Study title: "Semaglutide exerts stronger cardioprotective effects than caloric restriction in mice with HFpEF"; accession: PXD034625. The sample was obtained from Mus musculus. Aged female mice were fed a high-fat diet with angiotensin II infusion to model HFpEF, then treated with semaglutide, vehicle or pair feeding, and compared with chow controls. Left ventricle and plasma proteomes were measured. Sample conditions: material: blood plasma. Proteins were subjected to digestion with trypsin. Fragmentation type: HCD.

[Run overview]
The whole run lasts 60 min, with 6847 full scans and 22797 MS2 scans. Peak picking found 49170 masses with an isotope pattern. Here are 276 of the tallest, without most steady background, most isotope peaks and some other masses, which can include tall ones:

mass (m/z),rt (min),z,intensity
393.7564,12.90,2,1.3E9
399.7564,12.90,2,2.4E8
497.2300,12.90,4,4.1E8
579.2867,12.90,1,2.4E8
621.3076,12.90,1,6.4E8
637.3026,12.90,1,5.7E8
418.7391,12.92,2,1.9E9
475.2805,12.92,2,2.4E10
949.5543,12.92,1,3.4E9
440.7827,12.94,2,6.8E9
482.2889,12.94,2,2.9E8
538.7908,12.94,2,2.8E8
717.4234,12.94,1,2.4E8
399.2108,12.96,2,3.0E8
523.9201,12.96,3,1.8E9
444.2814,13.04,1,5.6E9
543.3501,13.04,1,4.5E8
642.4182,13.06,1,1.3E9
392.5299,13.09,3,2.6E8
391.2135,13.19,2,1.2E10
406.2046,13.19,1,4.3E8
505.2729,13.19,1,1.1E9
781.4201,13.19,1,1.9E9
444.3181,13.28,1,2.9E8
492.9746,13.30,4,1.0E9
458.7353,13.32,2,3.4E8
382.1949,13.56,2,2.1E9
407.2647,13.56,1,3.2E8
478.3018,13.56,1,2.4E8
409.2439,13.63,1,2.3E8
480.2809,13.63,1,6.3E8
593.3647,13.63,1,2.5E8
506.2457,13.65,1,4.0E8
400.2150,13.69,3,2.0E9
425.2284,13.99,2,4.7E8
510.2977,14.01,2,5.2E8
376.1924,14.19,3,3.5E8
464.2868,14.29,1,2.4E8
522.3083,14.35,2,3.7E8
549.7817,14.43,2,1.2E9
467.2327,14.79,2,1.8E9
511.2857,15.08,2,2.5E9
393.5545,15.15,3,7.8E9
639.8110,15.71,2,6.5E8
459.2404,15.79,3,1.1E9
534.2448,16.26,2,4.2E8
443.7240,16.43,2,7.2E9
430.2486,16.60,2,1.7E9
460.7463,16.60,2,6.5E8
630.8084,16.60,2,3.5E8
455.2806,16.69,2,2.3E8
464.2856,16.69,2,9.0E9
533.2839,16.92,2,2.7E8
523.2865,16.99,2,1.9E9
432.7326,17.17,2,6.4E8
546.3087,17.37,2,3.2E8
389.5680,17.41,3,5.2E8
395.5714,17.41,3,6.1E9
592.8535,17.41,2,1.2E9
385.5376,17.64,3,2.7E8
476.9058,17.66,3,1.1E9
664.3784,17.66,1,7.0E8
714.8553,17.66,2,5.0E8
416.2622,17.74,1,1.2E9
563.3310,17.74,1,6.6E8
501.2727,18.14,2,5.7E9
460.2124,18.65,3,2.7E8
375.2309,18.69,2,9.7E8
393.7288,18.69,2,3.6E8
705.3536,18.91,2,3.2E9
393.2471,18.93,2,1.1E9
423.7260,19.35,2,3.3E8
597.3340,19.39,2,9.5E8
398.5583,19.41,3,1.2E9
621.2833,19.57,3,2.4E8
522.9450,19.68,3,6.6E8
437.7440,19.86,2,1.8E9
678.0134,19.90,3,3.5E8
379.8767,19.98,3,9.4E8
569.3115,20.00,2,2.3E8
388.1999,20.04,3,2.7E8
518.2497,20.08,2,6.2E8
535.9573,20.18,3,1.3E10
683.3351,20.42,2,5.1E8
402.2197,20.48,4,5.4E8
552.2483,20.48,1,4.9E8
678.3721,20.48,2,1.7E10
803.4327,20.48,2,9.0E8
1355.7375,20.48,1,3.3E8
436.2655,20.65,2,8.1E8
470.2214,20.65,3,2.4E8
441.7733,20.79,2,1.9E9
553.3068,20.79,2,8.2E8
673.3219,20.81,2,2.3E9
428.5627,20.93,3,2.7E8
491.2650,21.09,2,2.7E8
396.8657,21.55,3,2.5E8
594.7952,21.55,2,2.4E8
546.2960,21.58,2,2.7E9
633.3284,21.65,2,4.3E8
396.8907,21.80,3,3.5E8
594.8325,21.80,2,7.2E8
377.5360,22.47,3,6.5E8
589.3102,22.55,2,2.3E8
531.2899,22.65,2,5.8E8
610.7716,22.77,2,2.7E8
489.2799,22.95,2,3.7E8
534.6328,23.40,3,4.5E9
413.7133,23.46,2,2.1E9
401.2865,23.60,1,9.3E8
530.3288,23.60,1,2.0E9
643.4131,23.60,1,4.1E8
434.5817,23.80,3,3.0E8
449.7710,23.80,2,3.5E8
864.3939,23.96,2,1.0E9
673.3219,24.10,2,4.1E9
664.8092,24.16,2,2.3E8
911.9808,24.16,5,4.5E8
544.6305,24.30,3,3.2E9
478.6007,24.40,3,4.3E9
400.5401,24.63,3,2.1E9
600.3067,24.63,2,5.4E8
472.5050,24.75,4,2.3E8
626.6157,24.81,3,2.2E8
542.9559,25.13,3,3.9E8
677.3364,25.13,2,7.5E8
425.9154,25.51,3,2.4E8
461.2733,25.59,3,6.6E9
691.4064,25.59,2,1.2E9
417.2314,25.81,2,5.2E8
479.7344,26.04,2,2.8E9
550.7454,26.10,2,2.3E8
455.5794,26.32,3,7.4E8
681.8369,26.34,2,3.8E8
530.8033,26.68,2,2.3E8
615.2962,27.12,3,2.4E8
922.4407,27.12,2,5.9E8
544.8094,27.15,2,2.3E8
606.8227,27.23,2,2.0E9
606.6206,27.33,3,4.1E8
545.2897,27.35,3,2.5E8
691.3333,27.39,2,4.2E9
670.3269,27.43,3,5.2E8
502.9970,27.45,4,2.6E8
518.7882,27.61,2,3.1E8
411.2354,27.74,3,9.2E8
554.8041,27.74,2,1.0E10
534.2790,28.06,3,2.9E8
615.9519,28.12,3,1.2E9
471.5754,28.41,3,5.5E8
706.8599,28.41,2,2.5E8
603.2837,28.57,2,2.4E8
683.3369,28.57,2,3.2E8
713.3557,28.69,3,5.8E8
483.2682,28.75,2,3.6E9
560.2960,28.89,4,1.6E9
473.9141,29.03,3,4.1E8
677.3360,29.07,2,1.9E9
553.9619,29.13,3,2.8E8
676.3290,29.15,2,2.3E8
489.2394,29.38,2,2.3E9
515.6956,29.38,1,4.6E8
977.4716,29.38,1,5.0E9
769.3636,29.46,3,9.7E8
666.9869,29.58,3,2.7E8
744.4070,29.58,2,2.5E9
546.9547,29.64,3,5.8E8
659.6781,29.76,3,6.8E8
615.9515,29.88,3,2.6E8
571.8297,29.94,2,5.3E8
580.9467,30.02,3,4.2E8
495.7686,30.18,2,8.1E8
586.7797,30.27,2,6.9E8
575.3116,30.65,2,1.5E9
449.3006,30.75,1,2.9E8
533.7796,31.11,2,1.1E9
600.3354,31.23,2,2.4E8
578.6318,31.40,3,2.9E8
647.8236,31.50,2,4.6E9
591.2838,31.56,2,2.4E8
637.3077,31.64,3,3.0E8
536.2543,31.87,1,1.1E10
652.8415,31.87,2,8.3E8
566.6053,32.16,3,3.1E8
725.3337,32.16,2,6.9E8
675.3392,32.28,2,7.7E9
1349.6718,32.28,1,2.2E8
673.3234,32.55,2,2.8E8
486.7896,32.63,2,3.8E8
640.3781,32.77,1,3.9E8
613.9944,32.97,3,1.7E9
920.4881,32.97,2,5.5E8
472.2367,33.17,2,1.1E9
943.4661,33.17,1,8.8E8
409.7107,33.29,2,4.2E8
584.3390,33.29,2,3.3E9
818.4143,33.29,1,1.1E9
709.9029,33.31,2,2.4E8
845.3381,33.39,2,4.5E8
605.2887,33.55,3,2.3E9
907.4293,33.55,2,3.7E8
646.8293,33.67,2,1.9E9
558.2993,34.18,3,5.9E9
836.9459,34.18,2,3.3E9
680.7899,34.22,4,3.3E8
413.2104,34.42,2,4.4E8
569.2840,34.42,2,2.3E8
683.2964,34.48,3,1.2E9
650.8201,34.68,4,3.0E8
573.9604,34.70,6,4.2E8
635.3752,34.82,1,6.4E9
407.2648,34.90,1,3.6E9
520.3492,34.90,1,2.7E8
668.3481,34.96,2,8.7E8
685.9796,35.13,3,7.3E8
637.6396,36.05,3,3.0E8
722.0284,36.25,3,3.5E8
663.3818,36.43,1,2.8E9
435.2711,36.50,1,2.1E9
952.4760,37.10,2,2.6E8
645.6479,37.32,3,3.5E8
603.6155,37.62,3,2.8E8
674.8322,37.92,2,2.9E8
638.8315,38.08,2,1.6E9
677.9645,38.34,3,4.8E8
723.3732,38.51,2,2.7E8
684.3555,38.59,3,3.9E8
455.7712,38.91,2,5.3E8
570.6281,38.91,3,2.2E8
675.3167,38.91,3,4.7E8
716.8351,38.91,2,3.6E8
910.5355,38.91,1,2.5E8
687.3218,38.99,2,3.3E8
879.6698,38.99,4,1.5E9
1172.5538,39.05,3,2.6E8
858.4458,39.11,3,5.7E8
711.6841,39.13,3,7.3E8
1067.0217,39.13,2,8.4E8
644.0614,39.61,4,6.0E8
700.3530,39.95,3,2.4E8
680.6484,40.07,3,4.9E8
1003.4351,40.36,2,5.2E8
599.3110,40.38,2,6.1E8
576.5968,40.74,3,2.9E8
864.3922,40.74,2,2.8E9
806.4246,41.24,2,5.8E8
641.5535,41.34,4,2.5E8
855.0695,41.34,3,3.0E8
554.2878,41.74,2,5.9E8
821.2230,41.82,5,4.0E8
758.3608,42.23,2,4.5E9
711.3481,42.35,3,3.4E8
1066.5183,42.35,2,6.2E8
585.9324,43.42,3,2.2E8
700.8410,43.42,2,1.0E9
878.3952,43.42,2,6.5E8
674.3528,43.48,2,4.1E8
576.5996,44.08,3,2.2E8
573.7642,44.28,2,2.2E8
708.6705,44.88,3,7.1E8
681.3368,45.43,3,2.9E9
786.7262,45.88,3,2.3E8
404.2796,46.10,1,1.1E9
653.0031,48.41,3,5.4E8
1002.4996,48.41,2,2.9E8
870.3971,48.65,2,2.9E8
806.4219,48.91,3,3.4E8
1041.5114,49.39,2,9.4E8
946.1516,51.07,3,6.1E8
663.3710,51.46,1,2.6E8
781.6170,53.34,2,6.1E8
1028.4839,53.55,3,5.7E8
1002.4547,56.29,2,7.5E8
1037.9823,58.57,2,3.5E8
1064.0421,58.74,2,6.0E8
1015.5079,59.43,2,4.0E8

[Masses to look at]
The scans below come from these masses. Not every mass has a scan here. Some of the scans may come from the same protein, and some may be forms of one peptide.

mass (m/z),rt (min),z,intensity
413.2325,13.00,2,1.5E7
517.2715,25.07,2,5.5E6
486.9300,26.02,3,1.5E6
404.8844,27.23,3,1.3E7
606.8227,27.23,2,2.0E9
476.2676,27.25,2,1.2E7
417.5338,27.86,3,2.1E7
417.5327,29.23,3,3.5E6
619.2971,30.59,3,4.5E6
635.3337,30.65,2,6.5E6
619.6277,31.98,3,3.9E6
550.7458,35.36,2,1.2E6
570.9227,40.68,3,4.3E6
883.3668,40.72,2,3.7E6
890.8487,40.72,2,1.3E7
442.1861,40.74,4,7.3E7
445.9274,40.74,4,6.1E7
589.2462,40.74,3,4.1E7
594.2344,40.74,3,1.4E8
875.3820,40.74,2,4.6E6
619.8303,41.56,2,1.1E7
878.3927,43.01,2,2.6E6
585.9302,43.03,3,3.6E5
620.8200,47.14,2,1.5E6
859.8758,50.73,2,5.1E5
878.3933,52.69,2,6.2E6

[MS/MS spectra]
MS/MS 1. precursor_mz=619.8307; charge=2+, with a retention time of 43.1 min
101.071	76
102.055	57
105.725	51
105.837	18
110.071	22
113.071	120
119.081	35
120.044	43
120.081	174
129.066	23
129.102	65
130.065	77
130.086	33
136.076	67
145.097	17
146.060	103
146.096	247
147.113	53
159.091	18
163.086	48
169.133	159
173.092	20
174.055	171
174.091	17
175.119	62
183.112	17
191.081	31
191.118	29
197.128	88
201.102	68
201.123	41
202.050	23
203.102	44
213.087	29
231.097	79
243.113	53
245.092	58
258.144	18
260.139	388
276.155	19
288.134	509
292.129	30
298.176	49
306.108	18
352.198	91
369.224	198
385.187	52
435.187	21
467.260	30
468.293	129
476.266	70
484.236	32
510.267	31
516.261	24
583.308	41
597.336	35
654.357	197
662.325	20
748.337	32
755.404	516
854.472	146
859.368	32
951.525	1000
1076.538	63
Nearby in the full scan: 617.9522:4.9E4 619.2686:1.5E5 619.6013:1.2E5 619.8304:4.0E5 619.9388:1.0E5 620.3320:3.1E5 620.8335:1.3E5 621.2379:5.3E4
Plausible peptides:
* [Delta:H(2)C(2)]-FNPVTGEVPPR (strong)
From: Hemopexin (Hpx, Q91X72)
Labelled peaks: y1 at 175.119; y3 at 369.224; y4 at 468.293; y5 at 597.336; y6 at 654.357; y7 at 755.404; y8 at 854.472; y9 at 951.525; y9++ at 476.266; b1 at 174.091; b2 at 288.134; b3 at 385.187; y3-NH3 at 352.198; y9-H2O++ at 467.260; a1 at 146.096; a2 at 260.139; internal PV-CO at 169.133; internal VT-H2O at 183.112; internal PV at 197.128; internal VT at 201.123; internal VTG at 258.144; internal PVT at 298.176; internal PVTGEV at 583.308; immonium E at 102.055; immonium F at 120.081

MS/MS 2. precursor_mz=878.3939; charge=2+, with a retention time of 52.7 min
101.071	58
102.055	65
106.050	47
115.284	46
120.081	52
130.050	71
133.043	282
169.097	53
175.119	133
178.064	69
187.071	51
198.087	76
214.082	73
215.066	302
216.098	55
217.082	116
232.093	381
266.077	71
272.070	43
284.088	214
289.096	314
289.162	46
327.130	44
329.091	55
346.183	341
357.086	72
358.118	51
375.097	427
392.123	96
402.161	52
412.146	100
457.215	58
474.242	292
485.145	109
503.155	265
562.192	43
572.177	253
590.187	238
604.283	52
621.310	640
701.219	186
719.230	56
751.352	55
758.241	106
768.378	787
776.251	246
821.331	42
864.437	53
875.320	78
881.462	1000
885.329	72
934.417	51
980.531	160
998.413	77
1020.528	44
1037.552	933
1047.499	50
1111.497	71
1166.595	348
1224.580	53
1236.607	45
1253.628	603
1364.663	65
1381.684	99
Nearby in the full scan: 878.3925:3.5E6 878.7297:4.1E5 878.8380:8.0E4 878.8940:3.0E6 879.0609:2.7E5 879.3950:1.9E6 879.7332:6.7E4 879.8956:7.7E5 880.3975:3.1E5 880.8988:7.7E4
Plausible peptides:
* [Formyl]-GEC[Carbamidomethyl]QSEGVLFFQGNR (strong)
From: Hemopexin (Hpx, Q91X72)
Labelled peaks: y1 at 175.119; y2 at 289.162; y3 at 346.183; y4 at 474.242; y5 at 621.310; y6 at 768.378; y7 at 881.462; y8 at 980.531; y9 at 1037.552; y10 at 1166.595; y11 at 1253.628; y12 at 1381.684; b2 at 215.066; b3 at 375.097; b4 at 503.155; b5 at 590.187; b6 at 719.230; b7 at 776.251; b8 at 875.320; y4-NH3 at 457.215; y5-NH3 at 604.283; y6-NH3 at 751.352; y7-NH3 at 864.437; y9-NH3 at 1020.528; y11-NH3 at 1236.607; y12-NH3 at 1364.663; b3-H2O at 357.086; b4-H2O at 485.145; b5-H2O at 572.177; b6-H2O at 701.219; b7-H2O at 758.241; a2 at 187.071; a5 at 562.192; internal QS-H2O at 198.087; internal QS at 216.098; internal SE at 217.082; internal C[Carbamidomethyl]Q at 289.096; internal QSEG at 402.161; immonium Q at 101.071; immonium E at 102.055; immonium F at 120.081; immonium C(cam) at 133.043

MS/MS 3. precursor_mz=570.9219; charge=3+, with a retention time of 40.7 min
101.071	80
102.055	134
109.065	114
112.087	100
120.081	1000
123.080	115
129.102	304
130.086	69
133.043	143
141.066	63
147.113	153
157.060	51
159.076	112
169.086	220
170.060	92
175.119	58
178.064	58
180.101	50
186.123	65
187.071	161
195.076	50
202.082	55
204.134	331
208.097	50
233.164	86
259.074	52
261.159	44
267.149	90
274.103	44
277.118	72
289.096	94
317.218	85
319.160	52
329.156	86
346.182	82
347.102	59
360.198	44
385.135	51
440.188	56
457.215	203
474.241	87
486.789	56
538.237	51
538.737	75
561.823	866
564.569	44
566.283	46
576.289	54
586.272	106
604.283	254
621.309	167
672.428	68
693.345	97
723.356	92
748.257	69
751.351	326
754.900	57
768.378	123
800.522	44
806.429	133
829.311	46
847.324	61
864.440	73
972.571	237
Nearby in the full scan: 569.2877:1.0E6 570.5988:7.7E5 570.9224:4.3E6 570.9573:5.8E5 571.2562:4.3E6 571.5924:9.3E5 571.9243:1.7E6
Plausible peptides: unknown

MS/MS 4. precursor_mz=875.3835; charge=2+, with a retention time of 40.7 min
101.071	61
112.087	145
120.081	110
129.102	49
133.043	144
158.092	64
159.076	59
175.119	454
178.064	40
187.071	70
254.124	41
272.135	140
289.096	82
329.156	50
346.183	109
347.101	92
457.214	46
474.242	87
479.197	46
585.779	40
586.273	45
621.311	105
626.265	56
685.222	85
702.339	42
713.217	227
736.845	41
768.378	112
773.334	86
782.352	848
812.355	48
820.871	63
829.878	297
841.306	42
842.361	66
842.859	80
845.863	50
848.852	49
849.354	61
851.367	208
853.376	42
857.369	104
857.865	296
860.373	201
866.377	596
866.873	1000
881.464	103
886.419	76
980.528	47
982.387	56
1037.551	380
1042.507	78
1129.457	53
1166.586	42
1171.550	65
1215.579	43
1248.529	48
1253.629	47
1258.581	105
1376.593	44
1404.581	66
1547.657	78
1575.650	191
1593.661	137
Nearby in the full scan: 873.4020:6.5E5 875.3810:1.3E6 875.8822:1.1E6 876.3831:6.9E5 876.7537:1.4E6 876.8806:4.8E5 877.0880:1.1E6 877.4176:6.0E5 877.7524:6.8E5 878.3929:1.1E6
Plausible peptides: not identified

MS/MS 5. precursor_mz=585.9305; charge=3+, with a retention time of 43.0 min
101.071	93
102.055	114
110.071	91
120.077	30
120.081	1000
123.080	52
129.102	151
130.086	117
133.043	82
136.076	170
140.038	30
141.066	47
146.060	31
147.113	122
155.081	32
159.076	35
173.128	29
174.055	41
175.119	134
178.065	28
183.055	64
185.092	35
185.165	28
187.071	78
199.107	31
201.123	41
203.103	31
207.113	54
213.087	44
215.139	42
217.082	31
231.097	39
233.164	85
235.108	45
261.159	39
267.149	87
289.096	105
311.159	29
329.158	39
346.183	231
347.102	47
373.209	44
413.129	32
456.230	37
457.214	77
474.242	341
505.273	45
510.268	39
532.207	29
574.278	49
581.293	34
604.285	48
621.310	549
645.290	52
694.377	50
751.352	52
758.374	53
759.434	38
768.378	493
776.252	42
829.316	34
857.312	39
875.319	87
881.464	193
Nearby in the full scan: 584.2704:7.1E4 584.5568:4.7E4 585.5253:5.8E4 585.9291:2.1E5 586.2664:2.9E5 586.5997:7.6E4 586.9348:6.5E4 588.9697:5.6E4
Same neutral mass as scan 2, at another charge, but 10 min earlier. A modification may sit on another residue here, which would move the fragments between the two sites. The peaks in common include scan 2's b7, b8, y1, y3, y4, y5, y6 and y7.
Plausible peptides:
* GEC[Carbamidomethyl]QS[Formyl]EGVLFFQGNR (strong)
From: Hemopexin (Hpx, Q91X72)
Labelled peaks: y1 at 175.119; y3 at 346.183; y4 at 474.242; y5 at 621.310; y5++ at 311.159; y6 at 768.378; y7 at 881.464; b2 at 187.071; b3 at 347.102; b7 at 776.252; b8 at 875.319; y3-NH3 at 329.158; y4-H2O at 456.230; y4-NH3 at 457.214; y5-NH3 at 604.285; y6-NH3 at 751.352; b8-H2O at 857.312; a2 at 159.076; internal LF-CO at 233.164; internal LF at 261.159; internal C[Carbamidomethyl]Q at 289.096; immonium Q at 101.071; immonium E at 102.055; immonium F at 120.081; immonium C(cam) at 133.043

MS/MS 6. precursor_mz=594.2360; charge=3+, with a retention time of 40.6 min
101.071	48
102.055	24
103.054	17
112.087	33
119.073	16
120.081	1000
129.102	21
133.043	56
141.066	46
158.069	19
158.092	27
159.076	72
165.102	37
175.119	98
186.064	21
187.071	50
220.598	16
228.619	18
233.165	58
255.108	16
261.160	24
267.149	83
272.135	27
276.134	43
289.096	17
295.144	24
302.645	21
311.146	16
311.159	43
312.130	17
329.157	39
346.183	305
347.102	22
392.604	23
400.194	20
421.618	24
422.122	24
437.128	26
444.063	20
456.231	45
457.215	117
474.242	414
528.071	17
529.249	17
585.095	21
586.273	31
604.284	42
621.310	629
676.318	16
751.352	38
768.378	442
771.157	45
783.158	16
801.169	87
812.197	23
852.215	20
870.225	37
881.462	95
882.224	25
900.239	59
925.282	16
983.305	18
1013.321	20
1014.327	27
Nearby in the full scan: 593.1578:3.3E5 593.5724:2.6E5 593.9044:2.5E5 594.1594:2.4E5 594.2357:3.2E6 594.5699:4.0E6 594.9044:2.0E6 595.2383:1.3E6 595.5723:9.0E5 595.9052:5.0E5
Compared with scan 2, this peptide measures about 24.91 Da heavier. Shared peaks include scan 2's y1, y3, y4, y5, y6 and y7. Moved by the same mass: scan 2's b7 to 801.169, b8 to 900.239.
Plausible peptides:
* GEC[Carbamidomethyl]QSEGVLFFQGNR with an iron(III) ion in place of three protons (+52.911 Da); the site is not settled (strong)
From: Hemopexin (Hpx, Q91X72)
Labelled peaks: y1 at 175.119; y3 at 346.183; y4 at 474.242; y5 at 621.310; y5++ at 311.159; y6 at 768.378; y7 at 881.462; b2 at 187.071; b3 at 347.102; b7 at 801.169; b8 at 900.239; b9 at 1013.321; y1-NH3 at 158.092; y2-NH3 at 272.135; y3-NH3 at 329.157; y4-H2O at 456.231; y4-NH3 at 457.215; y5-NH3 at 604.284; y5-NH3++ at 302.645; y6-NH3 at 751.352; b7-H2O at 783.158; b8-H2O at 882.224; a2 at 159.076; internal LF-CO at 233.165; internal LF at 261.160; internal FF-CO at 267.149; internal FQ at 276.134; internal C[Carbamidomethyl]Q at 289.096; internal FF at 295.144; immonium Q at 101.071; immonium E at 102.055; immonium R-NH3 at 112.087; immonium F at 120.081; immonium C(cam) at 133.043

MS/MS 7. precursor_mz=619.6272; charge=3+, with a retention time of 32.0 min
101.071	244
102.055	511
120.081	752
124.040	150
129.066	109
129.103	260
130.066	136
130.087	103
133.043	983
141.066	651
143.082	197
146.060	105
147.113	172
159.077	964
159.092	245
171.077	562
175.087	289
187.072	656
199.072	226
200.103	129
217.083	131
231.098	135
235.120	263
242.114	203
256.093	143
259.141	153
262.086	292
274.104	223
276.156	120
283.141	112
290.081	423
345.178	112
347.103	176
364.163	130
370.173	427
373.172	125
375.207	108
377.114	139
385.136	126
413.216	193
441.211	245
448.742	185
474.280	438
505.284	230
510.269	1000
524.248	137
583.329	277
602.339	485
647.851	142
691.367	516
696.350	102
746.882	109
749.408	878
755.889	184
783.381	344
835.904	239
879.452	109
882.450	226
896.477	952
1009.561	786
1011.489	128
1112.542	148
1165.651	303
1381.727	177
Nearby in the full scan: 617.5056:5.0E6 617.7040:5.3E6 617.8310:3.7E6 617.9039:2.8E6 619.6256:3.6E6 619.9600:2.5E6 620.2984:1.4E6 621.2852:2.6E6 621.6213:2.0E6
Plausible peptides:
* GEC[Carbamidomethyl]Q[Deamidated]SEGVLFFQGNRK (very strong)
From: Hemopexin (Hpx, Q91X72)
Labelled peaks: y1 at 147.113; y4 at 474.280; y5 at 602.339; y6 at 749.408; y6++ at 375.207; y7 at 896.477; y7++ at 448.742; y8 at 1009.561; y8++ at 505.284; y10 at 1165.651; y10++ at 583.329; y11++ at 647.851; y12 at 1381.727; y12++ at 691.367; y13++ at 755.889; y14++ at 835.904; b2 at 187.072; b3 at 347.103; y1-H2O at 129.103; y1-NH3 at 130.087; y7-NH3 at 879.452; y13-H2O++ at 746.882; a2 at 159.077; internal Q[Deamidated]S-H2O at 199.072; internal Q[Deamidated]S at 217.083; internal SEG-H2O at 256.093; internal EC[Carbamidomethyl]-CO at 262.086; internal SEG at 274.104; internal EC[Carbamidomethyl] at 290.081; internal SEGV at 373.172; internal C[Carbamidomethyl]Q[Deamidated]S at 377.114; immonium Q at 101.071; immonium E at 102.055; immonium F at 120.081; immonium C(cam) at 133.043

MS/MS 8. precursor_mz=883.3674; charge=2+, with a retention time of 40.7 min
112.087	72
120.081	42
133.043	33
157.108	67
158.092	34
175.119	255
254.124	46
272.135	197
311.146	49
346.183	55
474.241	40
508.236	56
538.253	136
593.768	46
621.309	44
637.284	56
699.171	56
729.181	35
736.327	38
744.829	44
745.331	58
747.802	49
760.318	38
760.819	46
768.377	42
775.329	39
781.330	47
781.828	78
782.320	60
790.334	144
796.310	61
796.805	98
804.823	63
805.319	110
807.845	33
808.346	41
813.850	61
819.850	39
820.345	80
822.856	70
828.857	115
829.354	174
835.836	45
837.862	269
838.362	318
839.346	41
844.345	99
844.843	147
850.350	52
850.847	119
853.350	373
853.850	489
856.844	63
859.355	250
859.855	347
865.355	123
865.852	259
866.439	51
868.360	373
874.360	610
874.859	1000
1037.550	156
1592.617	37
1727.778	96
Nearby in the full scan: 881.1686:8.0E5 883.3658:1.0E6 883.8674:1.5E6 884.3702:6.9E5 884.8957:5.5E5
Against scan 2, the neutral mass is about 9.95 Da heavier. Recurring here: that scan's y1, y3, y4, y5, y6 and y9. Moved by the same mass: that scan's b6 to 729.181.
Plausible peptides:
* GEC[Carbamidomethyl]QSEGVLFFQGNR and a calcium ion in place of two protons (+37.947 Da), position not fixed by the fragments (strong)
From: Hemopexin (Hpx, Q91X72)
Labelled peaks: y1 at 175.119; y3 at 346.183; y4 at 474.241; y5 at 621.309; y6 at 768.377; y9 at 1037.550; y13++ at 790.334; b6 at 729.181; y1-H2O at 157.108; y1-NH3 at 158.092; y2-NH3 at 272.135; y10-H2O++ at 593.768; y11-H2O++ at 637.284; y13-H2O++ at 781.330; precursor-H2O++ at 874.360; precursor-NH3++ at 874.859; immonium R-NH3 at 112.087; immonium F at 120.081; immonium C(cam) at 133.043; y13-H2O++ isotope at 781.828

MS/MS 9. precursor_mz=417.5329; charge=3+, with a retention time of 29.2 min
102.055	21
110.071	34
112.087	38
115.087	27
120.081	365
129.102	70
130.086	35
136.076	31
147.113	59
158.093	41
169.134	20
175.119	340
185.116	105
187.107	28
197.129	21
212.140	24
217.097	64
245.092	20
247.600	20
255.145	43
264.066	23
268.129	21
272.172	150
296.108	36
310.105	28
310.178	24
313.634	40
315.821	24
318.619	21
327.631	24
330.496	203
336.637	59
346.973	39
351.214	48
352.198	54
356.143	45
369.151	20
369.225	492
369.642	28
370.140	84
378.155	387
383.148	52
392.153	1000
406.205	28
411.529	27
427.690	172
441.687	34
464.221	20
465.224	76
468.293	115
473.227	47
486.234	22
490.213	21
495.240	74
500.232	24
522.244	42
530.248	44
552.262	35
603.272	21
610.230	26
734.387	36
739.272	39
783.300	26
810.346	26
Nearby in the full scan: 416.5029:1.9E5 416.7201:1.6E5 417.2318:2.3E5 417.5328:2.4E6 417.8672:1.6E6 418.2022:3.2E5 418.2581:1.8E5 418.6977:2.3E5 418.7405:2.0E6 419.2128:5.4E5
Relative to scan 1, the neutral mass is about 11.93 Da heavier. The peaks in common include that scan's y1, y3 and y4.
Plausible peptides:
* FNPVTGEVPPR, carrying a calcium ion in place of two protons (+37.947 Da) at an undetermined site (strong)
From: Hemopexin (Hpx, Q91X72)
Labelled peaks: y1 at 175.119; y2 at 272.172; y3 at 369.225; y3++ at 185.116; y4 at 468.293; y9++ at 495.240; y9+++ at 330.496; y10++ at 552.262; b7 at 783.300; y1-NH3 at 158.093; y2-NH3 at 255.145; y3-H2O at 351.214; y3-NH3 at 352.198; y9-H2O++ at 486.234; b2-NH3 at 245.092; precursor-H2O+++ at 411.529; immonium R-NH3 at 112.087; immonium F at 120.081

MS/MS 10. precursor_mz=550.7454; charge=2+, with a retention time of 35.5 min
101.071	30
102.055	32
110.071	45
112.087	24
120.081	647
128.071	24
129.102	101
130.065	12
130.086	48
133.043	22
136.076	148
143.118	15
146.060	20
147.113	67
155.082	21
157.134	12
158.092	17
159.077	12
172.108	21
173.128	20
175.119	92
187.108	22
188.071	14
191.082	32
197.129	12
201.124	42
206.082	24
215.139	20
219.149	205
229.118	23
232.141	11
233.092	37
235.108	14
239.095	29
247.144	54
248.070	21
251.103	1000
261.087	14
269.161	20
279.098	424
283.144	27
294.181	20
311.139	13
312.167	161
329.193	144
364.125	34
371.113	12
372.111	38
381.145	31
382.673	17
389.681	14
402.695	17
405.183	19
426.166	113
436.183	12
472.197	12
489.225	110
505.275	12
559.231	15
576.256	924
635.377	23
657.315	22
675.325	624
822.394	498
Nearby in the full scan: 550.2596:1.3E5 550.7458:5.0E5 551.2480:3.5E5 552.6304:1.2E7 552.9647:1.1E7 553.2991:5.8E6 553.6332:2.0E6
Plausible peptides:
* DYFVSC[Carbamidomethyl]PGR (very strong)
From: Hemopexin (Hpx, Q91X72)
Labelled peaks: y1 at 175.119; y2 at 232.141; y3 at 329.193; y4 at 489.225; y5 at 576.256; y6 at 675.325; y7 at 822.394; b2 at 279.098; b3 at 426.166; y1-NH3 at 158.092; y3-NH3 at 312.167; y4-NH3 at 472.197; y5-NH3 at 559.231; y6-H2O at 657.315; y7-H2O++ at 402.695; b2-H2O at 261.087; a2 at 251.103; internal PG at 155.082; internal VS at 187.108; internal FV-CO at 219.149; internal FV at 247.144; internal SC[Carbamidomethyl] at 248.070; internal YF-CO at 283.144; internal YF at 311.139; immonium R-NH3 at 112.087; immonium F at 120.081; immonium C(cam) at 133.043; immonium Y at 136.076

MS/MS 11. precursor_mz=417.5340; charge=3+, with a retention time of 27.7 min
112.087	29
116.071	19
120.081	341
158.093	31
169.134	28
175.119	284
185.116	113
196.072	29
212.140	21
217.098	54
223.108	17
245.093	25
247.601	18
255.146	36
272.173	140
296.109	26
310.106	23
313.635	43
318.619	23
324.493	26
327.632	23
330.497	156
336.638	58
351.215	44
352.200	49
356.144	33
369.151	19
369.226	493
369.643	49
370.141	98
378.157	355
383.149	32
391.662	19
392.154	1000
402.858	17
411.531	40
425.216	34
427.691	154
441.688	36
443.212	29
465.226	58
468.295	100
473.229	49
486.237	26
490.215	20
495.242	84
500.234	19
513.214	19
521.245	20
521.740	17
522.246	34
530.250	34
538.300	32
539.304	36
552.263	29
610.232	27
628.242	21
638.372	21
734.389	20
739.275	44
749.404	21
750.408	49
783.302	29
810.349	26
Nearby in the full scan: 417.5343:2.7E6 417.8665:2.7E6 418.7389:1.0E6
The same precursor as scan 9, but 2 min earlier. Shared peaks include that scan's y1, y2, y3, y3++, y4, y9++, y9+++ and y10++.
Plausible peptides:
* FNPVTGEVPPR, carrying a calcium ion in place of two protons (+37.947 Da) at an undetermined site (strong)
From: Hemopexin (Hpx, Q91X72)
Labelled peaks: y1 at 175.119; y2 at 272.173; y3 at 369.226; y3++ at 185.116; y4 at 468.295; y9++ at 495.242; y9+++ at 330.497; y10++ at 552.263; b7 at 783.302; y1-NH3 at 158.093; y2-NH3 at 255.146; y3-H2O at 351.215; y3-NH3 at 352.200; y9-H2O++ at 486.237; b2-NH3 at 245.093; precursor-H2O+++ at 411.531; immonium R-NH3 at 112.087; immonium F at 120.081

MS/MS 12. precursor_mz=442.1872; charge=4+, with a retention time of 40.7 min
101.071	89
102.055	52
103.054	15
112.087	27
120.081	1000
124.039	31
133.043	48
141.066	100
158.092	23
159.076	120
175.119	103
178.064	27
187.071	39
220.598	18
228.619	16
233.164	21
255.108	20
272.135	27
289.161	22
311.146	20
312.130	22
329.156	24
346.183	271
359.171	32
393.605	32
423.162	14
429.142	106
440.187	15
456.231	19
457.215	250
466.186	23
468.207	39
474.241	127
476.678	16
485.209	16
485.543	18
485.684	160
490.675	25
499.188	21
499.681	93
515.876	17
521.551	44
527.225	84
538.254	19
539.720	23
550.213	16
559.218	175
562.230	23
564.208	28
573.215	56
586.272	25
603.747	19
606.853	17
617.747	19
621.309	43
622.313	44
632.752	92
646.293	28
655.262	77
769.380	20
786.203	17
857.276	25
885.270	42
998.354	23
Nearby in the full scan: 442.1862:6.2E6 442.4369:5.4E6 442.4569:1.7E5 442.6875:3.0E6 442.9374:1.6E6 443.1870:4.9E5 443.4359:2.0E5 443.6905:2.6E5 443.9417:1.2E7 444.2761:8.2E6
The same neutral mass as scan 8, at another charge and at about the same time. Recurring here: scan 8's y1, y3, y4 and y5.
Plausible peptides:
* GEC[Carbamidomethyl]QSEGVLFFQGNR with a calcium ion in place of two protons (+37.947 Da) (unlocalised) (strong)
From: Hemopexin (Hpx, Q91X72)
Labelled peaks: y1 at 175.119; y2 at 289.161; y3 at 346.183; y4 at 474.241; y5 at 621.309; y11++ at 646.293; b2 at 187.071; b7 at 786.203; b8 at 885.270; b9 at 998.354; y1-NH3 at 158.092; y2-NH3 at 272.135; y3-NH3 at 329.156; y4-H2O at 456.231; y4-NH3 at 457.215; a2 at 159.076; a8 at 857.276; immonium Q at 101.071; immonium E at 102.055; immonium R-NH3 at 112.087; immonium F at 120.081; immonium C(cam) at 133.043

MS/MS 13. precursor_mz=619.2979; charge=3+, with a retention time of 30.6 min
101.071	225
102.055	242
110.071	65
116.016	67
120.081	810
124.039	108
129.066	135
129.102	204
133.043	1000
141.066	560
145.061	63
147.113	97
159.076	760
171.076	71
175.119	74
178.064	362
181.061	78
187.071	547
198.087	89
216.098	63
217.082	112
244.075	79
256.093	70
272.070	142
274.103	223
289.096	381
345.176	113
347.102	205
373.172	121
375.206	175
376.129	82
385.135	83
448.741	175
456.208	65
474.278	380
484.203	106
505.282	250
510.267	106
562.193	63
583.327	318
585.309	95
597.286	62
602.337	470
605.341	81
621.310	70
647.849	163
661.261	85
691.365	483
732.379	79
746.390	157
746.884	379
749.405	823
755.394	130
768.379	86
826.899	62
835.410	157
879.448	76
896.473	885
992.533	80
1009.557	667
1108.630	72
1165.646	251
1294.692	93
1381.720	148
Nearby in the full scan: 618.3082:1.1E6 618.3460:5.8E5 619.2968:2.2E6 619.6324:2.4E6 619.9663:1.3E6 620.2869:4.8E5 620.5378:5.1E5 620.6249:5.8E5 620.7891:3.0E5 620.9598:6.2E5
Compared with scan 7, this peptide measures about 0.99 Da lighter. Recurring here: that scan's y7++, y8, y8++, y10, y10++, y11++, y12 and y12++. Shifted by that mass, divided by the ion's charge: scan 7's y13++ to 755.394, y14++ to 835.410.
Plausible peptides:
* GEC[Carbamidomethyl]QSEGVLFFQGNRK (very strong)
From: Hemopexin (Hpx, Q91X72)
Labelled peaks: y1 at 147.113; y4 at 474.278; y5 at 602.337; y6 at 749.405; y6++ at 375.206; y7 at 896.473; y7++ at 448.741; y8 at 1009.557; y8++ at 505.282; y9 at 1108.630; y10 at 1165.646; y10++ at 583.327; y11 at 1294.692; y11++ at 647.849; y12 at 1381.720; y12++ at 691.365; y13++ at 755.394; y14++ at 835.410; b2 at 187.071; b3 at 347.102; b5 at 562.193; y1-H2O at 129.102; y5-NH3 at 585.309; y6-NH3 at 732.379; y7-NH3 at 879.448; y8-NH3 at 992.533; y13-H2O++ at 746.390; y13-NH3++ at 746.884; y14-NH3++ at 826.899; a2 at 159.076; internal QS-H2O at 198.087; internal QS at 216.098; internal SE at 217.082; internal SEG-H2O at 256.093; internal SEG at 274.103; internal C[Carbamidomethyl]Q at 289.096; internal SEGV at 373.172; internal C[Carbamidomethyl]QS at 376.129; immonium Q at 101.071; immonium E at 102.055; immonium F at 120.081; immonium C(cam) at 133.043

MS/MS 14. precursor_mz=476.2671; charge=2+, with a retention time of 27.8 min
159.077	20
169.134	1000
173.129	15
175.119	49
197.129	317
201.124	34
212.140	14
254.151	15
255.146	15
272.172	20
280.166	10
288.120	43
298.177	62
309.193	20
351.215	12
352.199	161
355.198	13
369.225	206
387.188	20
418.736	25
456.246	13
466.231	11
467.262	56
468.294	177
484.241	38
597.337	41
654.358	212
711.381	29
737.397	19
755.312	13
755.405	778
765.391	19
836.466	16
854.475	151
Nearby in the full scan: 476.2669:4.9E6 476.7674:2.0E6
Compared with scan 1, the neutral mass is about 287.13 Da lighter. Recurring here: scan 1's y1, y3, y4, y5, y6, y7 and y8.
Plausible peptides:
* PVTGEVPPR (very strong)
From: Hemopexin (Hpx, Q91X72)
Labelled peaks: y1 at 175.119; y2 at 272.172; y3 at 369.225; y4 at 468.294; y5 at 597.337; y6 at 654.358; y7 at 755.405; y8 at 854.475; b2 at 197.129; b3 at 298.177; b4 at 355.198; b5 at 484.241; y2-NH3 at 255.146; y3-H2O at 351.215; y3-NH3 at 352.199; y7-H2O at 737.397; y8-H2O at 836.466; y8-H2O++ at 418.736; b3-H2O at 280.166; b5-H2O at 466.231; a2 at 169.134; a5 at 456.246; precursor-H2O++ at 467.262; internal TG at 159.077; internal VT-CO at 173.129; internal VT at 201.124; internal TGE at 288.120; internal VTGE at 387.188

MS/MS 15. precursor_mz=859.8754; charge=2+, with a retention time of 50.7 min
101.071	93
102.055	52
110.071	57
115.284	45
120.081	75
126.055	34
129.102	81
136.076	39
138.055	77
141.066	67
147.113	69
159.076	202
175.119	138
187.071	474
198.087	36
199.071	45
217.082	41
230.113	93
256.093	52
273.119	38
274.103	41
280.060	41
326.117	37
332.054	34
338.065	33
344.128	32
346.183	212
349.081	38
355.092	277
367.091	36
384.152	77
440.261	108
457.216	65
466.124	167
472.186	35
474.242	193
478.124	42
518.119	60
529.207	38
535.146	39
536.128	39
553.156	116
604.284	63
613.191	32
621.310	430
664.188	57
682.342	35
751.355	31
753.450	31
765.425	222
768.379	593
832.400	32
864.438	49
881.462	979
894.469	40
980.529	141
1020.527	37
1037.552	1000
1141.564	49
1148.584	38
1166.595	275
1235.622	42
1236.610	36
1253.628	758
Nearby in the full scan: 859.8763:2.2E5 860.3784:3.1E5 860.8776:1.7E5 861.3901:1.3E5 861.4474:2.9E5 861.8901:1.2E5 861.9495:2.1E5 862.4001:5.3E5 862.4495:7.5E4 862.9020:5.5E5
Compared with scan 5, the neutral mass is about 37.03 Da lighter. Shared peaks include scan 5's b2, y1, y3, y4, y5, y6 and y7.
Plausible peptides:
* GEC[Trioxidation]QSEGVLFFQGNR (strong)
From: Hemopexin (Hpx, Q91X72)
Labelled peaks: y1 at 175.119; y3 at 346.183; y4 at 474.242; y5 at 621.310; y6 at 768.379; y7 at 881.462; y8 at 980.529; y9 at 1037.552; y10 at 1166.595; y11 at 1253.628; b2 at 187.071; b3 at 338.065; b4 at 466.124; b5 at 553.156; y4-NH3 at 457.216; y5-NH3 at 604.284; y6-NH3 at 751.355; y7-NH3 at 864.438; y9-NH3 at 1020.527; y10-H2O at 1148.584; y11-H2O at 1235.622; y11-NH3 at 1236.610; y12-H2O++ at 682.342; b5-H2O at 535.146; b5-NH3 at 536.128; b6-H2O at 664.188; a2 at 159.076; internal SE-H2O at 199.071; internal SE at 217.082; internal SEG-H2O at 256.093; internal SEG at 274.103; internal C[Trioxidation]Q at 280.060; internal C[Trioxidation]QS-H2O at 349.081; internal C[Trioxidation]QS at 367.091; immonium Q at 101.071; immonium E at 102.055; immonium F at 120.081

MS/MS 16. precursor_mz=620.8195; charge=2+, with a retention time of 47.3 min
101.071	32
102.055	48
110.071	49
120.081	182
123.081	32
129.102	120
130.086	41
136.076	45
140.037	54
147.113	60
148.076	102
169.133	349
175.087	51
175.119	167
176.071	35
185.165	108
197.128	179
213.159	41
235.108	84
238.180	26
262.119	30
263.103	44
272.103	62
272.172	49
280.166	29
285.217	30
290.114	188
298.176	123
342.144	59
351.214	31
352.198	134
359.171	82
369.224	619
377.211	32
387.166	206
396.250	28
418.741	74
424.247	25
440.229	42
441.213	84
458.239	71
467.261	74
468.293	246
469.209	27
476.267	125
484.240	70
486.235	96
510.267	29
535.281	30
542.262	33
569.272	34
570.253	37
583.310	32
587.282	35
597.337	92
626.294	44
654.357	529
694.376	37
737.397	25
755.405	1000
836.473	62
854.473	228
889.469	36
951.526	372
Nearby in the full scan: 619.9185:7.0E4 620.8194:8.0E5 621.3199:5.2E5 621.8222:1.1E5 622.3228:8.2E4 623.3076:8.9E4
Compared with scan 1, the neutral mass is about 1.98 Da heavier. Recurring here: scan 1's y3, y4, y5, y6, y7, y8, y9 and y9++. Shifted by that mass: scan 1's b1 to 176.071, b2 to 290.114, b3 to 387.166.
Plausible peptides:
* [Formyl]-FNPVTGEVPPR (strong)
From: Hemopexin (Hpx, Q91X72)
Labelled peaks: y1 at 175.119; y2 at 272.172; y3 at 369.224; y4 at 468.293; y5 at 597.337; y6 at 654.357; y7 at 755.405; y8 at 854.473; y9 at 951.526; y9++ at 476.267; b1 at 176.071; b2 at 290.114; b3 at 387.166; b4 at 486.235; b5 at 587.282; y3-H2O at 351.214; y3-NH3 at 352.198; y7-H2O at 737.397; y9-H2O++ at 467.261; b2-H2O at 272.103; b4-NH3 at 469.209; b5-H2O at 569.272; b5-NH3 at 570.253; b6-H2O at 626.294; a1 at 148.076; a2 at 262.119; a3 at 359.171; a4 at 458.239; internal PV-CO at 169.133; internal PV at 197.128; internal PVT-H2O at 280.166; internal PVT at 298.176; internal PVTGE at 484.240; internal PVTGEV at 583.310; immonium E at 102.055; immonium F at 120.081

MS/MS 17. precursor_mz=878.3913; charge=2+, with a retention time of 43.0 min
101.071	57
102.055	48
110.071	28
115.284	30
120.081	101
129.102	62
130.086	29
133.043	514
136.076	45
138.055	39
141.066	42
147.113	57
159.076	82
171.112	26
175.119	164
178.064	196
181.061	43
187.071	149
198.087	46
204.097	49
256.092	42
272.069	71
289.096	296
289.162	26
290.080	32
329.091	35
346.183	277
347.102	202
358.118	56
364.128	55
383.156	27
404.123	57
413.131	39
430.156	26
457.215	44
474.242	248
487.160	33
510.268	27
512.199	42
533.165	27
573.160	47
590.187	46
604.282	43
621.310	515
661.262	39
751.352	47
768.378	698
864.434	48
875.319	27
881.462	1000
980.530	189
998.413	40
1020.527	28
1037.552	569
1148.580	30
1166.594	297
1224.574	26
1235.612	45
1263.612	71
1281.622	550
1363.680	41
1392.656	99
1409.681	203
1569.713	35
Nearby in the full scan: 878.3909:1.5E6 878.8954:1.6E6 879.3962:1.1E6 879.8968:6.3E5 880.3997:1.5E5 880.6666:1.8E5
Same neutral mass as scan 5, at another charge and at about the same time. Recurring here: that scan's b3, b8, y1, y3, y4, y5, y6 and y7.
Plausible peptides:
* GEC[Carbamidomethyl]QS[Formyl]EGVLFFQGNR (strong)
From: Hemopexin (Hpx, Q91X72)
Labelled peaks: y1 at 175.119; y2 at 289.162; y3 at 346.183; y4 at 474.242; y5 at 621.310; y6 at 768.378; y7 at 881.462; y8 at 980.530; y9 at 1037.552; y10 at 1166.594; y11 at 1281.622; y12 at 1409.681; y13 at 1569.713; b2 at 187.071; b3 at 347.102; b5 at 590.187; b8 at 875.319; y4-NH3 at 457.215; y5-NH3 at 604.282; y6-NH3 at 751.352; y7-NH3 at 864.434; y9-NH3 at 1020.527; y10-H2O at 1148.580; y11-H2O at 1263.612; y12-NH3 at 1392.656; b3-H2O at 329.091; b5-NH3 at 573.160; a2 at 159.076; internal EC[Carbamidomethyl]-H2O at 272.069; internal C[Carbamidomethyl]Q at 289.096; internal EC[Carbamidomethyl] at 290.080; internal C[Carbamidomethyl]QS[Formyl] at 404.123; internal QS[Formyl]EG at 430.156; internal EC[Carbamidomethyl]QS[Formyl] at 533.165; immonium Q at 101.071; immonium E at 102.055; immonium F at 120.081; immonium C(cam) at 133.043

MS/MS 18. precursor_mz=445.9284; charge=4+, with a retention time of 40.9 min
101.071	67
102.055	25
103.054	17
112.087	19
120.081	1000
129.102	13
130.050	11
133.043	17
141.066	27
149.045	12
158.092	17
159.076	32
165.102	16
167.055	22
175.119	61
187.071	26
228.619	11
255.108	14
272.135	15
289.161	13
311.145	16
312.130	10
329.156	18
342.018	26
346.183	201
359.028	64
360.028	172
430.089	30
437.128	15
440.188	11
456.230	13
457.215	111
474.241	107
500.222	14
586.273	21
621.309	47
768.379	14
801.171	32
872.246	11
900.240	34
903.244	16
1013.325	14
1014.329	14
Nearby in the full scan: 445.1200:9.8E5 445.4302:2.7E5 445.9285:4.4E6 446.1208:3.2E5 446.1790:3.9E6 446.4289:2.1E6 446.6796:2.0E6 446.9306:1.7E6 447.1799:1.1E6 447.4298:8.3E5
Same neutral mass as scan 6, in a different charge state and at about the same time. Recurring here: scan 6's b7, b8, b9, y1, y3, y4, y5 and y6.
Plausible peptides:
* GEC[Carbamidomethyl]QSEGVLFFQGNR, carrying an iron(III) ion in place of three protons (+52.911 Da) at an undetermined site (strong)
From: Hemopexin (Hpx, Q91X72)
Labelled peaks: y1 at 175.119; y2 at 289.161; y3 at 346.183; y4 at 474.241; y5 at 621.309; y6 at 768.379; b2 at 187.071; b7 at 801.171; b8 at 900.240; b9 at 1013.325; y1-NH3 at 158.092; y2-NH3 at 272.135; y3-NH3 at 329.156; y4-H2O at 456.230; y4-NH3 at 457.215; a2 at 159.076; a8 at 872.246; immonium Q at 101.071; immonium E at 102.055; immonium R-NH3 at 112.087; immonium F at 120.081; immonium C(cam) at 133.043; b9 isotope at 1014.329

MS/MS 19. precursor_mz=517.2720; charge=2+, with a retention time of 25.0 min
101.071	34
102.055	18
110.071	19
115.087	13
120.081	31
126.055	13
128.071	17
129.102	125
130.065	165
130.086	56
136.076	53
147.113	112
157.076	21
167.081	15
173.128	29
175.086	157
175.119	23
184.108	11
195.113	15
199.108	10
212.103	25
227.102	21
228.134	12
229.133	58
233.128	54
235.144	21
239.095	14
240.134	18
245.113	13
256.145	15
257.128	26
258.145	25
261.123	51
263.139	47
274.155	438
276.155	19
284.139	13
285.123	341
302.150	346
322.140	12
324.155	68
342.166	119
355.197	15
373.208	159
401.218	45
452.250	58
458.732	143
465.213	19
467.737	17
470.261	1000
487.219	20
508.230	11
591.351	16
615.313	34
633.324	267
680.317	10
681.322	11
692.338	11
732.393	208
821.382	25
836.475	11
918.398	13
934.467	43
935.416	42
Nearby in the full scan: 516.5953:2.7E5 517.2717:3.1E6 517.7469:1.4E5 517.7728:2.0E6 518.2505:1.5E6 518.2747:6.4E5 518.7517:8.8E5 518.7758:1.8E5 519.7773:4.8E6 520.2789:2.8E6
Plausible peptides:
* VW[Oxidation]VYPPEK (strong)
From: Hemopexin (Hpx, Q91X72)
Labelled peaks: y1 at 147.113; y2 at 276.155; y3 at 373.208; y4 at 470.261; y5 at 633.324; y6 at 732.393; y7 at 934.467; y7++ at 467.737; b2 at 302.150; b3 at 401.218; y1-H2O at 129.102; y1-NH3 at 130.086; y2-H2O at 258.145; y3-H2O at 355.197; y4-H2O at 452.250; y5-H2O at 615.313; y7-H2O++ at 458.732; b2-H2O at 284.139; a2 at 274.155; internal PP at 195.113; internal PE-CO at 199.108; internal PE at 227.102; internal YP-CO at 233.128; internal VY-CO at 235.144; internal YP at 261.123; internal VY at 263.139; internal PPE at 324.155; internal W[Oxidation]VY at 465.213; internal YPPE at 487.219; immonium E at 102.055; immonium Y at 136.076

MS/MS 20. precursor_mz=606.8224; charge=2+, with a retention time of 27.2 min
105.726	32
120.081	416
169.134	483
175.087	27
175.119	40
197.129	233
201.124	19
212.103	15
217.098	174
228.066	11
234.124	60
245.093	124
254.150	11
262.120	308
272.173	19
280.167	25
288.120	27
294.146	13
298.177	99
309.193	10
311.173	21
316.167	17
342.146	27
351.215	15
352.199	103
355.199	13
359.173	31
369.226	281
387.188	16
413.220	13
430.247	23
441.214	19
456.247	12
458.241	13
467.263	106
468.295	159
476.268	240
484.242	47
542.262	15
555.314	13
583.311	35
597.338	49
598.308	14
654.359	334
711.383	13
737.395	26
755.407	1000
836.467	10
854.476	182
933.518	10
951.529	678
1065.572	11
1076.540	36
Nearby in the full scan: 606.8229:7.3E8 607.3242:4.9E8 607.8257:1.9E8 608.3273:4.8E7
Compared with scan 1, this peptide measures about 26.02 Da lighter. Recurring here: scan 1's y3, y4, y5, y6, y7, y8, y9 and y9++. Moved by the same mass: that scan's b2 to 262.120, b3 to 359.173.
Plausible peptides:
* FNPVTGEVPPR (very strong)
From: Hemopexin (Hpx, Q91X72)
Labelled peaks: y1 at 175.119; y2 at 272.173; y3 at 369.226; y4 at 468.295; y5 at 597.338; y6 at 654.359; y7 at 755.407; y8 at 854.476; y9 at 951.529; y9++ at 476.268; y10 at 1065.572; b2 at 262.120; b3 at 359.173; b4 at 458.241; y3-H2O at 351.215; y3-NH3 at 352.199; y7-H2O at 737.395; y8-H2O at 836.467; y9-H2O at 933.518; y9-H2O++ at 467.263; b2-NH3 at 245.093; b3-NH3 at 342.146; b4-NH3 at 441.214; b5-NH3 at 542.262; a2 at 234.124; a4 at 430.247; precursor-NH3++ at 598.308; internal PV-CO at 169.134; internal PV at 197.129; internal VT at 201.124; internal NP at 212.103; internal PVT-H2O at 280.167; internal TGE at 288.120; internal PVT at 298.177; internal NPV at 311.173; internal PVTG at 355.199; internal VTGE at 387.188; internal PVTGE at 484.242; internal PVTGEV at 583.311; immonium F at 120.081

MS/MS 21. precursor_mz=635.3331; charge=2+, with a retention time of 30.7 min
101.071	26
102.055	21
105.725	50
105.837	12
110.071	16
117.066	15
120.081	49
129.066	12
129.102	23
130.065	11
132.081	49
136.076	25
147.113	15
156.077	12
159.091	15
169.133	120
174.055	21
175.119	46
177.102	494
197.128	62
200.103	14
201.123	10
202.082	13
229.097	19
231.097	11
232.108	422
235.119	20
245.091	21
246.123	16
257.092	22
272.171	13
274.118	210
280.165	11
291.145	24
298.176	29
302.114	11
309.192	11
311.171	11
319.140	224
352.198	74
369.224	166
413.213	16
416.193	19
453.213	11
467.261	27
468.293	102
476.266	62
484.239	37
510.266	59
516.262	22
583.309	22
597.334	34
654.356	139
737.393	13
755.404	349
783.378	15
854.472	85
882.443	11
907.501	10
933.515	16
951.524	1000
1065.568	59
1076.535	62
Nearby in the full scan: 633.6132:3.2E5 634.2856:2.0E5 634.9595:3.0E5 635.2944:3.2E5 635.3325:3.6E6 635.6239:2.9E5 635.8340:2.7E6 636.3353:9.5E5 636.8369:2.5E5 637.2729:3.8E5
Against scan 20, this peptide measures about 57.02 Da heavier. The peaks in common include scan 20's y4, y5, y6, y7, y8, y9, y9++ and y10. Shifted by that mass: that scan's b2 to 319.140, b3 to 416.193.
Plausible peptides:
* [Carbamidomethyl]-FNPVTGEVPPR (moderate)
From: Hemopexin (Hpx, Q91X72), if the peptide is right
Labelled peaks: y1 at 175.119; y2 at 272.171; y3 at 369.224; y4 at 468.293; y5 at 597.334; y6 at 654.356; y7 at 755.404; y8 at 854.472; y9 at 951.524; y9++ at 476.266; y10 at 1065.568; b2 at 319.140; b3 at 416.193; y3-NH3 at 352.198; y7-H2O at 737.393; y9-H2O at 933.515; y9-H2O++ at 467.261; b2-NH3 at 302.114; a1 at 177.102; a2 at 291.145; internal PV-CO at 169.133; internal PV at 197.128; internal VT at 201.123; internal PVT-H2O at 280.165; internal PVT at 298.176; internal NPV at 311.171; internal PVTGE at 484.239; internal PVTGEV at 583.309; immonium E at 102.055; immonium F at 120.081

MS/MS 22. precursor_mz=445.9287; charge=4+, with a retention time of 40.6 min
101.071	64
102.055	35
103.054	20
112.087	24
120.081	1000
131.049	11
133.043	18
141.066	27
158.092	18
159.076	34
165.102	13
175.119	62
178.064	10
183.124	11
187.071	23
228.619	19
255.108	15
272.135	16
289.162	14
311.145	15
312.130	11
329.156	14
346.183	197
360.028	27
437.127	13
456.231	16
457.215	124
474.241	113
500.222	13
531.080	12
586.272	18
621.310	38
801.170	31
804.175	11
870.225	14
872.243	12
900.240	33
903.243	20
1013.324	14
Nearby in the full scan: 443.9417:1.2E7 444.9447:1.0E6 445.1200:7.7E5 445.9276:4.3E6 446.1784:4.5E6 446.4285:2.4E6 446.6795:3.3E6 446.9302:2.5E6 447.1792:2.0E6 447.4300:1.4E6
The same neutral mass as scan 6, in a different charge state and at about the same time. The peaks in common include scan 6's b2, b7, b8, b9, y1, y3, y4 and y5.
Plausible peptides:
* GEC[Carbamidomethyl]QSEGVLFFQGNR with an iron(III) ion in place of three protons (+52.911 Da) (unlocalised) (strong)
From: Hemopexin (Hpx, Q91X72)
Labelled peaks: y1 at 175.119; y2 at 289.162; y3 at 346.183; y4 at 474.241; y5 at 621.310; b2 at 187.071; b7 at 801.170; b8 at 900.240; b9 at 1013.324; y1-NH3 at 158.092; y2-NH3 at 272.135; y3-NH3 at 329.156; y4-H2O at 456.231; y4-NH3 at 457.215; a2 at 159.076; a8 at 872.243; immonium Q at 101.071; immonium E at 102.055; immonium R-NH3 at 112.087; immonium F at 120.081; immonium C(cam) at 133.043

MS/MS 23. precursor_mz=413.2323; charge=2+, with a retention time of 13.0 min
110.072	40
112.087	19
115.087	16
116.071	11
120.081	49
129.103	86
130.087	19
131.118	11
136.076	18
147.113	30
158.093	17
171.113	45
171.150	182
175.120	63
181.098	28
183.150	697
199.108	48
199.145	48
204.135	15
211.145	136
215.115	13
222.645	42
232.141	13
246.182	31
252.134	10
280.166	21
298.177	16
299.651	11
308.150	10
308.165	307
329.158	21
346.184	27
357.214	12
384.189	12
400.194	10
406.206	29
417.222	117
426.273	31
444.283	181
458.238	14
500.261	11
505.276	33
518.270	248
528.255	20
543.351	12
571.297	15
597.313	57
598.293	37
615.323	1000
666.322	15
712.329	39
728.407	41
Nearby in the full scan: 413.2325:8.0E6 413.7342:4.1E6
Plausible peptides:
* PLPTANGR (very strong)
From: Hemopexin (Hpx, Q91X72)
Labelled peaks: y1 at 175.120; y2 at 232.141; y3 at 346.184; y4 at 417.222; y5 at 518.270; y6 at 615.323; y6++ at 308.165; y7 at 728.407; b2 at 211.145; y1-NH3 at 158.093; y2-NH3 at 215.115; y3-NH3 at 329.158; y4-NH3 at 400.194; y5-H2O at 500.261; y6-H2O at 597.313; y6-NH3 at 598.293; y6-NH3++ at 299.651; a2 at 183.150; internal PT-CO at 171.113; internal PT-H2O at 181.098; internal PT at 199.108; internal PTAN at 384.189; immonium R-NH3 at 112.087

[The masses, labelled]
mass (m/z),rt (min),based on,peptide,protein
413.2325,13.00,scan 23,PLPTANGR,Hpx
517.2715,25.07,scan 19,VW[Oxidation]VYPPEK,Hpx
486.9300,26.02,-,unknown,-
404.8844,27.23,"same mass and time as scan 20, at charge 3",FNPVTGEVPPR,Hpx
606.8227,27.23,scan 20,FNPVTGEVPPR,Hpx
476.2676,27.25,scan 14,PVTGEVPPR,Hpx
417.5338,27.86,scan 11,FNPVTGEVPPR + a calcium ion in place of two protons (+37.947 Da) (site open),Hpx
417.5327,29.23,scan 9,"FNPVTGEVPPR, carrying a calcium ion in place of two protons (+37.947 Da) at an undetermined site",Hpx
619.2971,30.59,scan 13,GEC[Carbamidomethyl]QSEGVLFFQGNRK,Hpx
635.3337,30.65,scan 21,[Carbamidomethyl]-FNPVTGEVPPR (uncertain),"Hpx, if the peptide is right"
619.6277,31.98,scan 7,GEC[Carbamidomethyl]Q[Deamidated]SEGVLFFQGNRK,Hpx
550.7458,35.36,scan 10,DYFVSC[Carbamidomethyl]PGR,Hpx
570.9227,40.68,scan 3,unknown,-
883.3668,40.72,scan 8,GEC[Carbamidomethyl]QSEGVLFFQGNR with a calcium ion in place of two protons (+37.947 Da) (unlocalised),Hpx
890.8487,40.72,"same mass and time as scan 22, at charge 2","GEC[Carbamidomethyl]QSEGVLFFQGNR plus an iron(III) ion in place of three protons (+52.911 Da), site not determined",Hpx
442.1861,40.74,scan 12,GEC[Carbamidomethyl]QSEGVLFFQGNR with a calcium ion in place of two protons (+37.947 Da); the site is not settled,Hpx
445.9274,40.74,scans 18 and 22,"GEC[Carbamidomethyl]QSEGVLFFQGNR plus an iron(III) ion in place of three protons (+52.911 Da), site not determined",Hpx
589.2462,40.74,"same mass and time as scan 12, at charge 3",GEC[Carbamidomethyl]QSEGVLFFQGNR with a calcium ion in place of two protons (+37.947 Da); the site is not settled,Hpx
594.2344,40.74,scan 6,"GEC[Carbamidomethyl]QSEGVLFFQGNR, carrying an iron(III) ion in place of three protons (+52.911 Da) at an undetermined site",Hpx
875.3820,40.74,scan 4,unknown,-
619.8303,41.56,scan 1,[Delta:H(2)C(2)]-FNPVTGEVPPR,Hpx
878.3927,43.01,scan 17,GEC[Carbamidomethyl]QS[Formyl]EGVLFFQGNR,Hpx
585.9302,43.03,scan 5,GEC[Carbamidomethyl]QS[Formyl]EGVLFFQGNR,Hpx
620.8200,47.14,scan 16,[Formyl]-FNPVTGEVPPR,Hpx
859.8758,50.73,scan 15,GEC[Trioxidation]QSEGVLFFQGNR,Hpx
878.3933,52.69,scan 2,[Formyl]-GEC[Carbamidomethyl]QSEGVLFFQGNR,Hpx

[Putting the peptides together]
- Scans 1, 2, 5, 6, 7, 8, 9, 10, 11, 12, 13, 14, 15, 16, 17, 18, 19, 20, 22 and 23: 7 peptides of Hemopexin (Hpx, Q91X72). These scans cover residues 25-32, 115-122, 151-166, 208-218 and 225-233 of its 460 residues. Scan 21 may belong here too.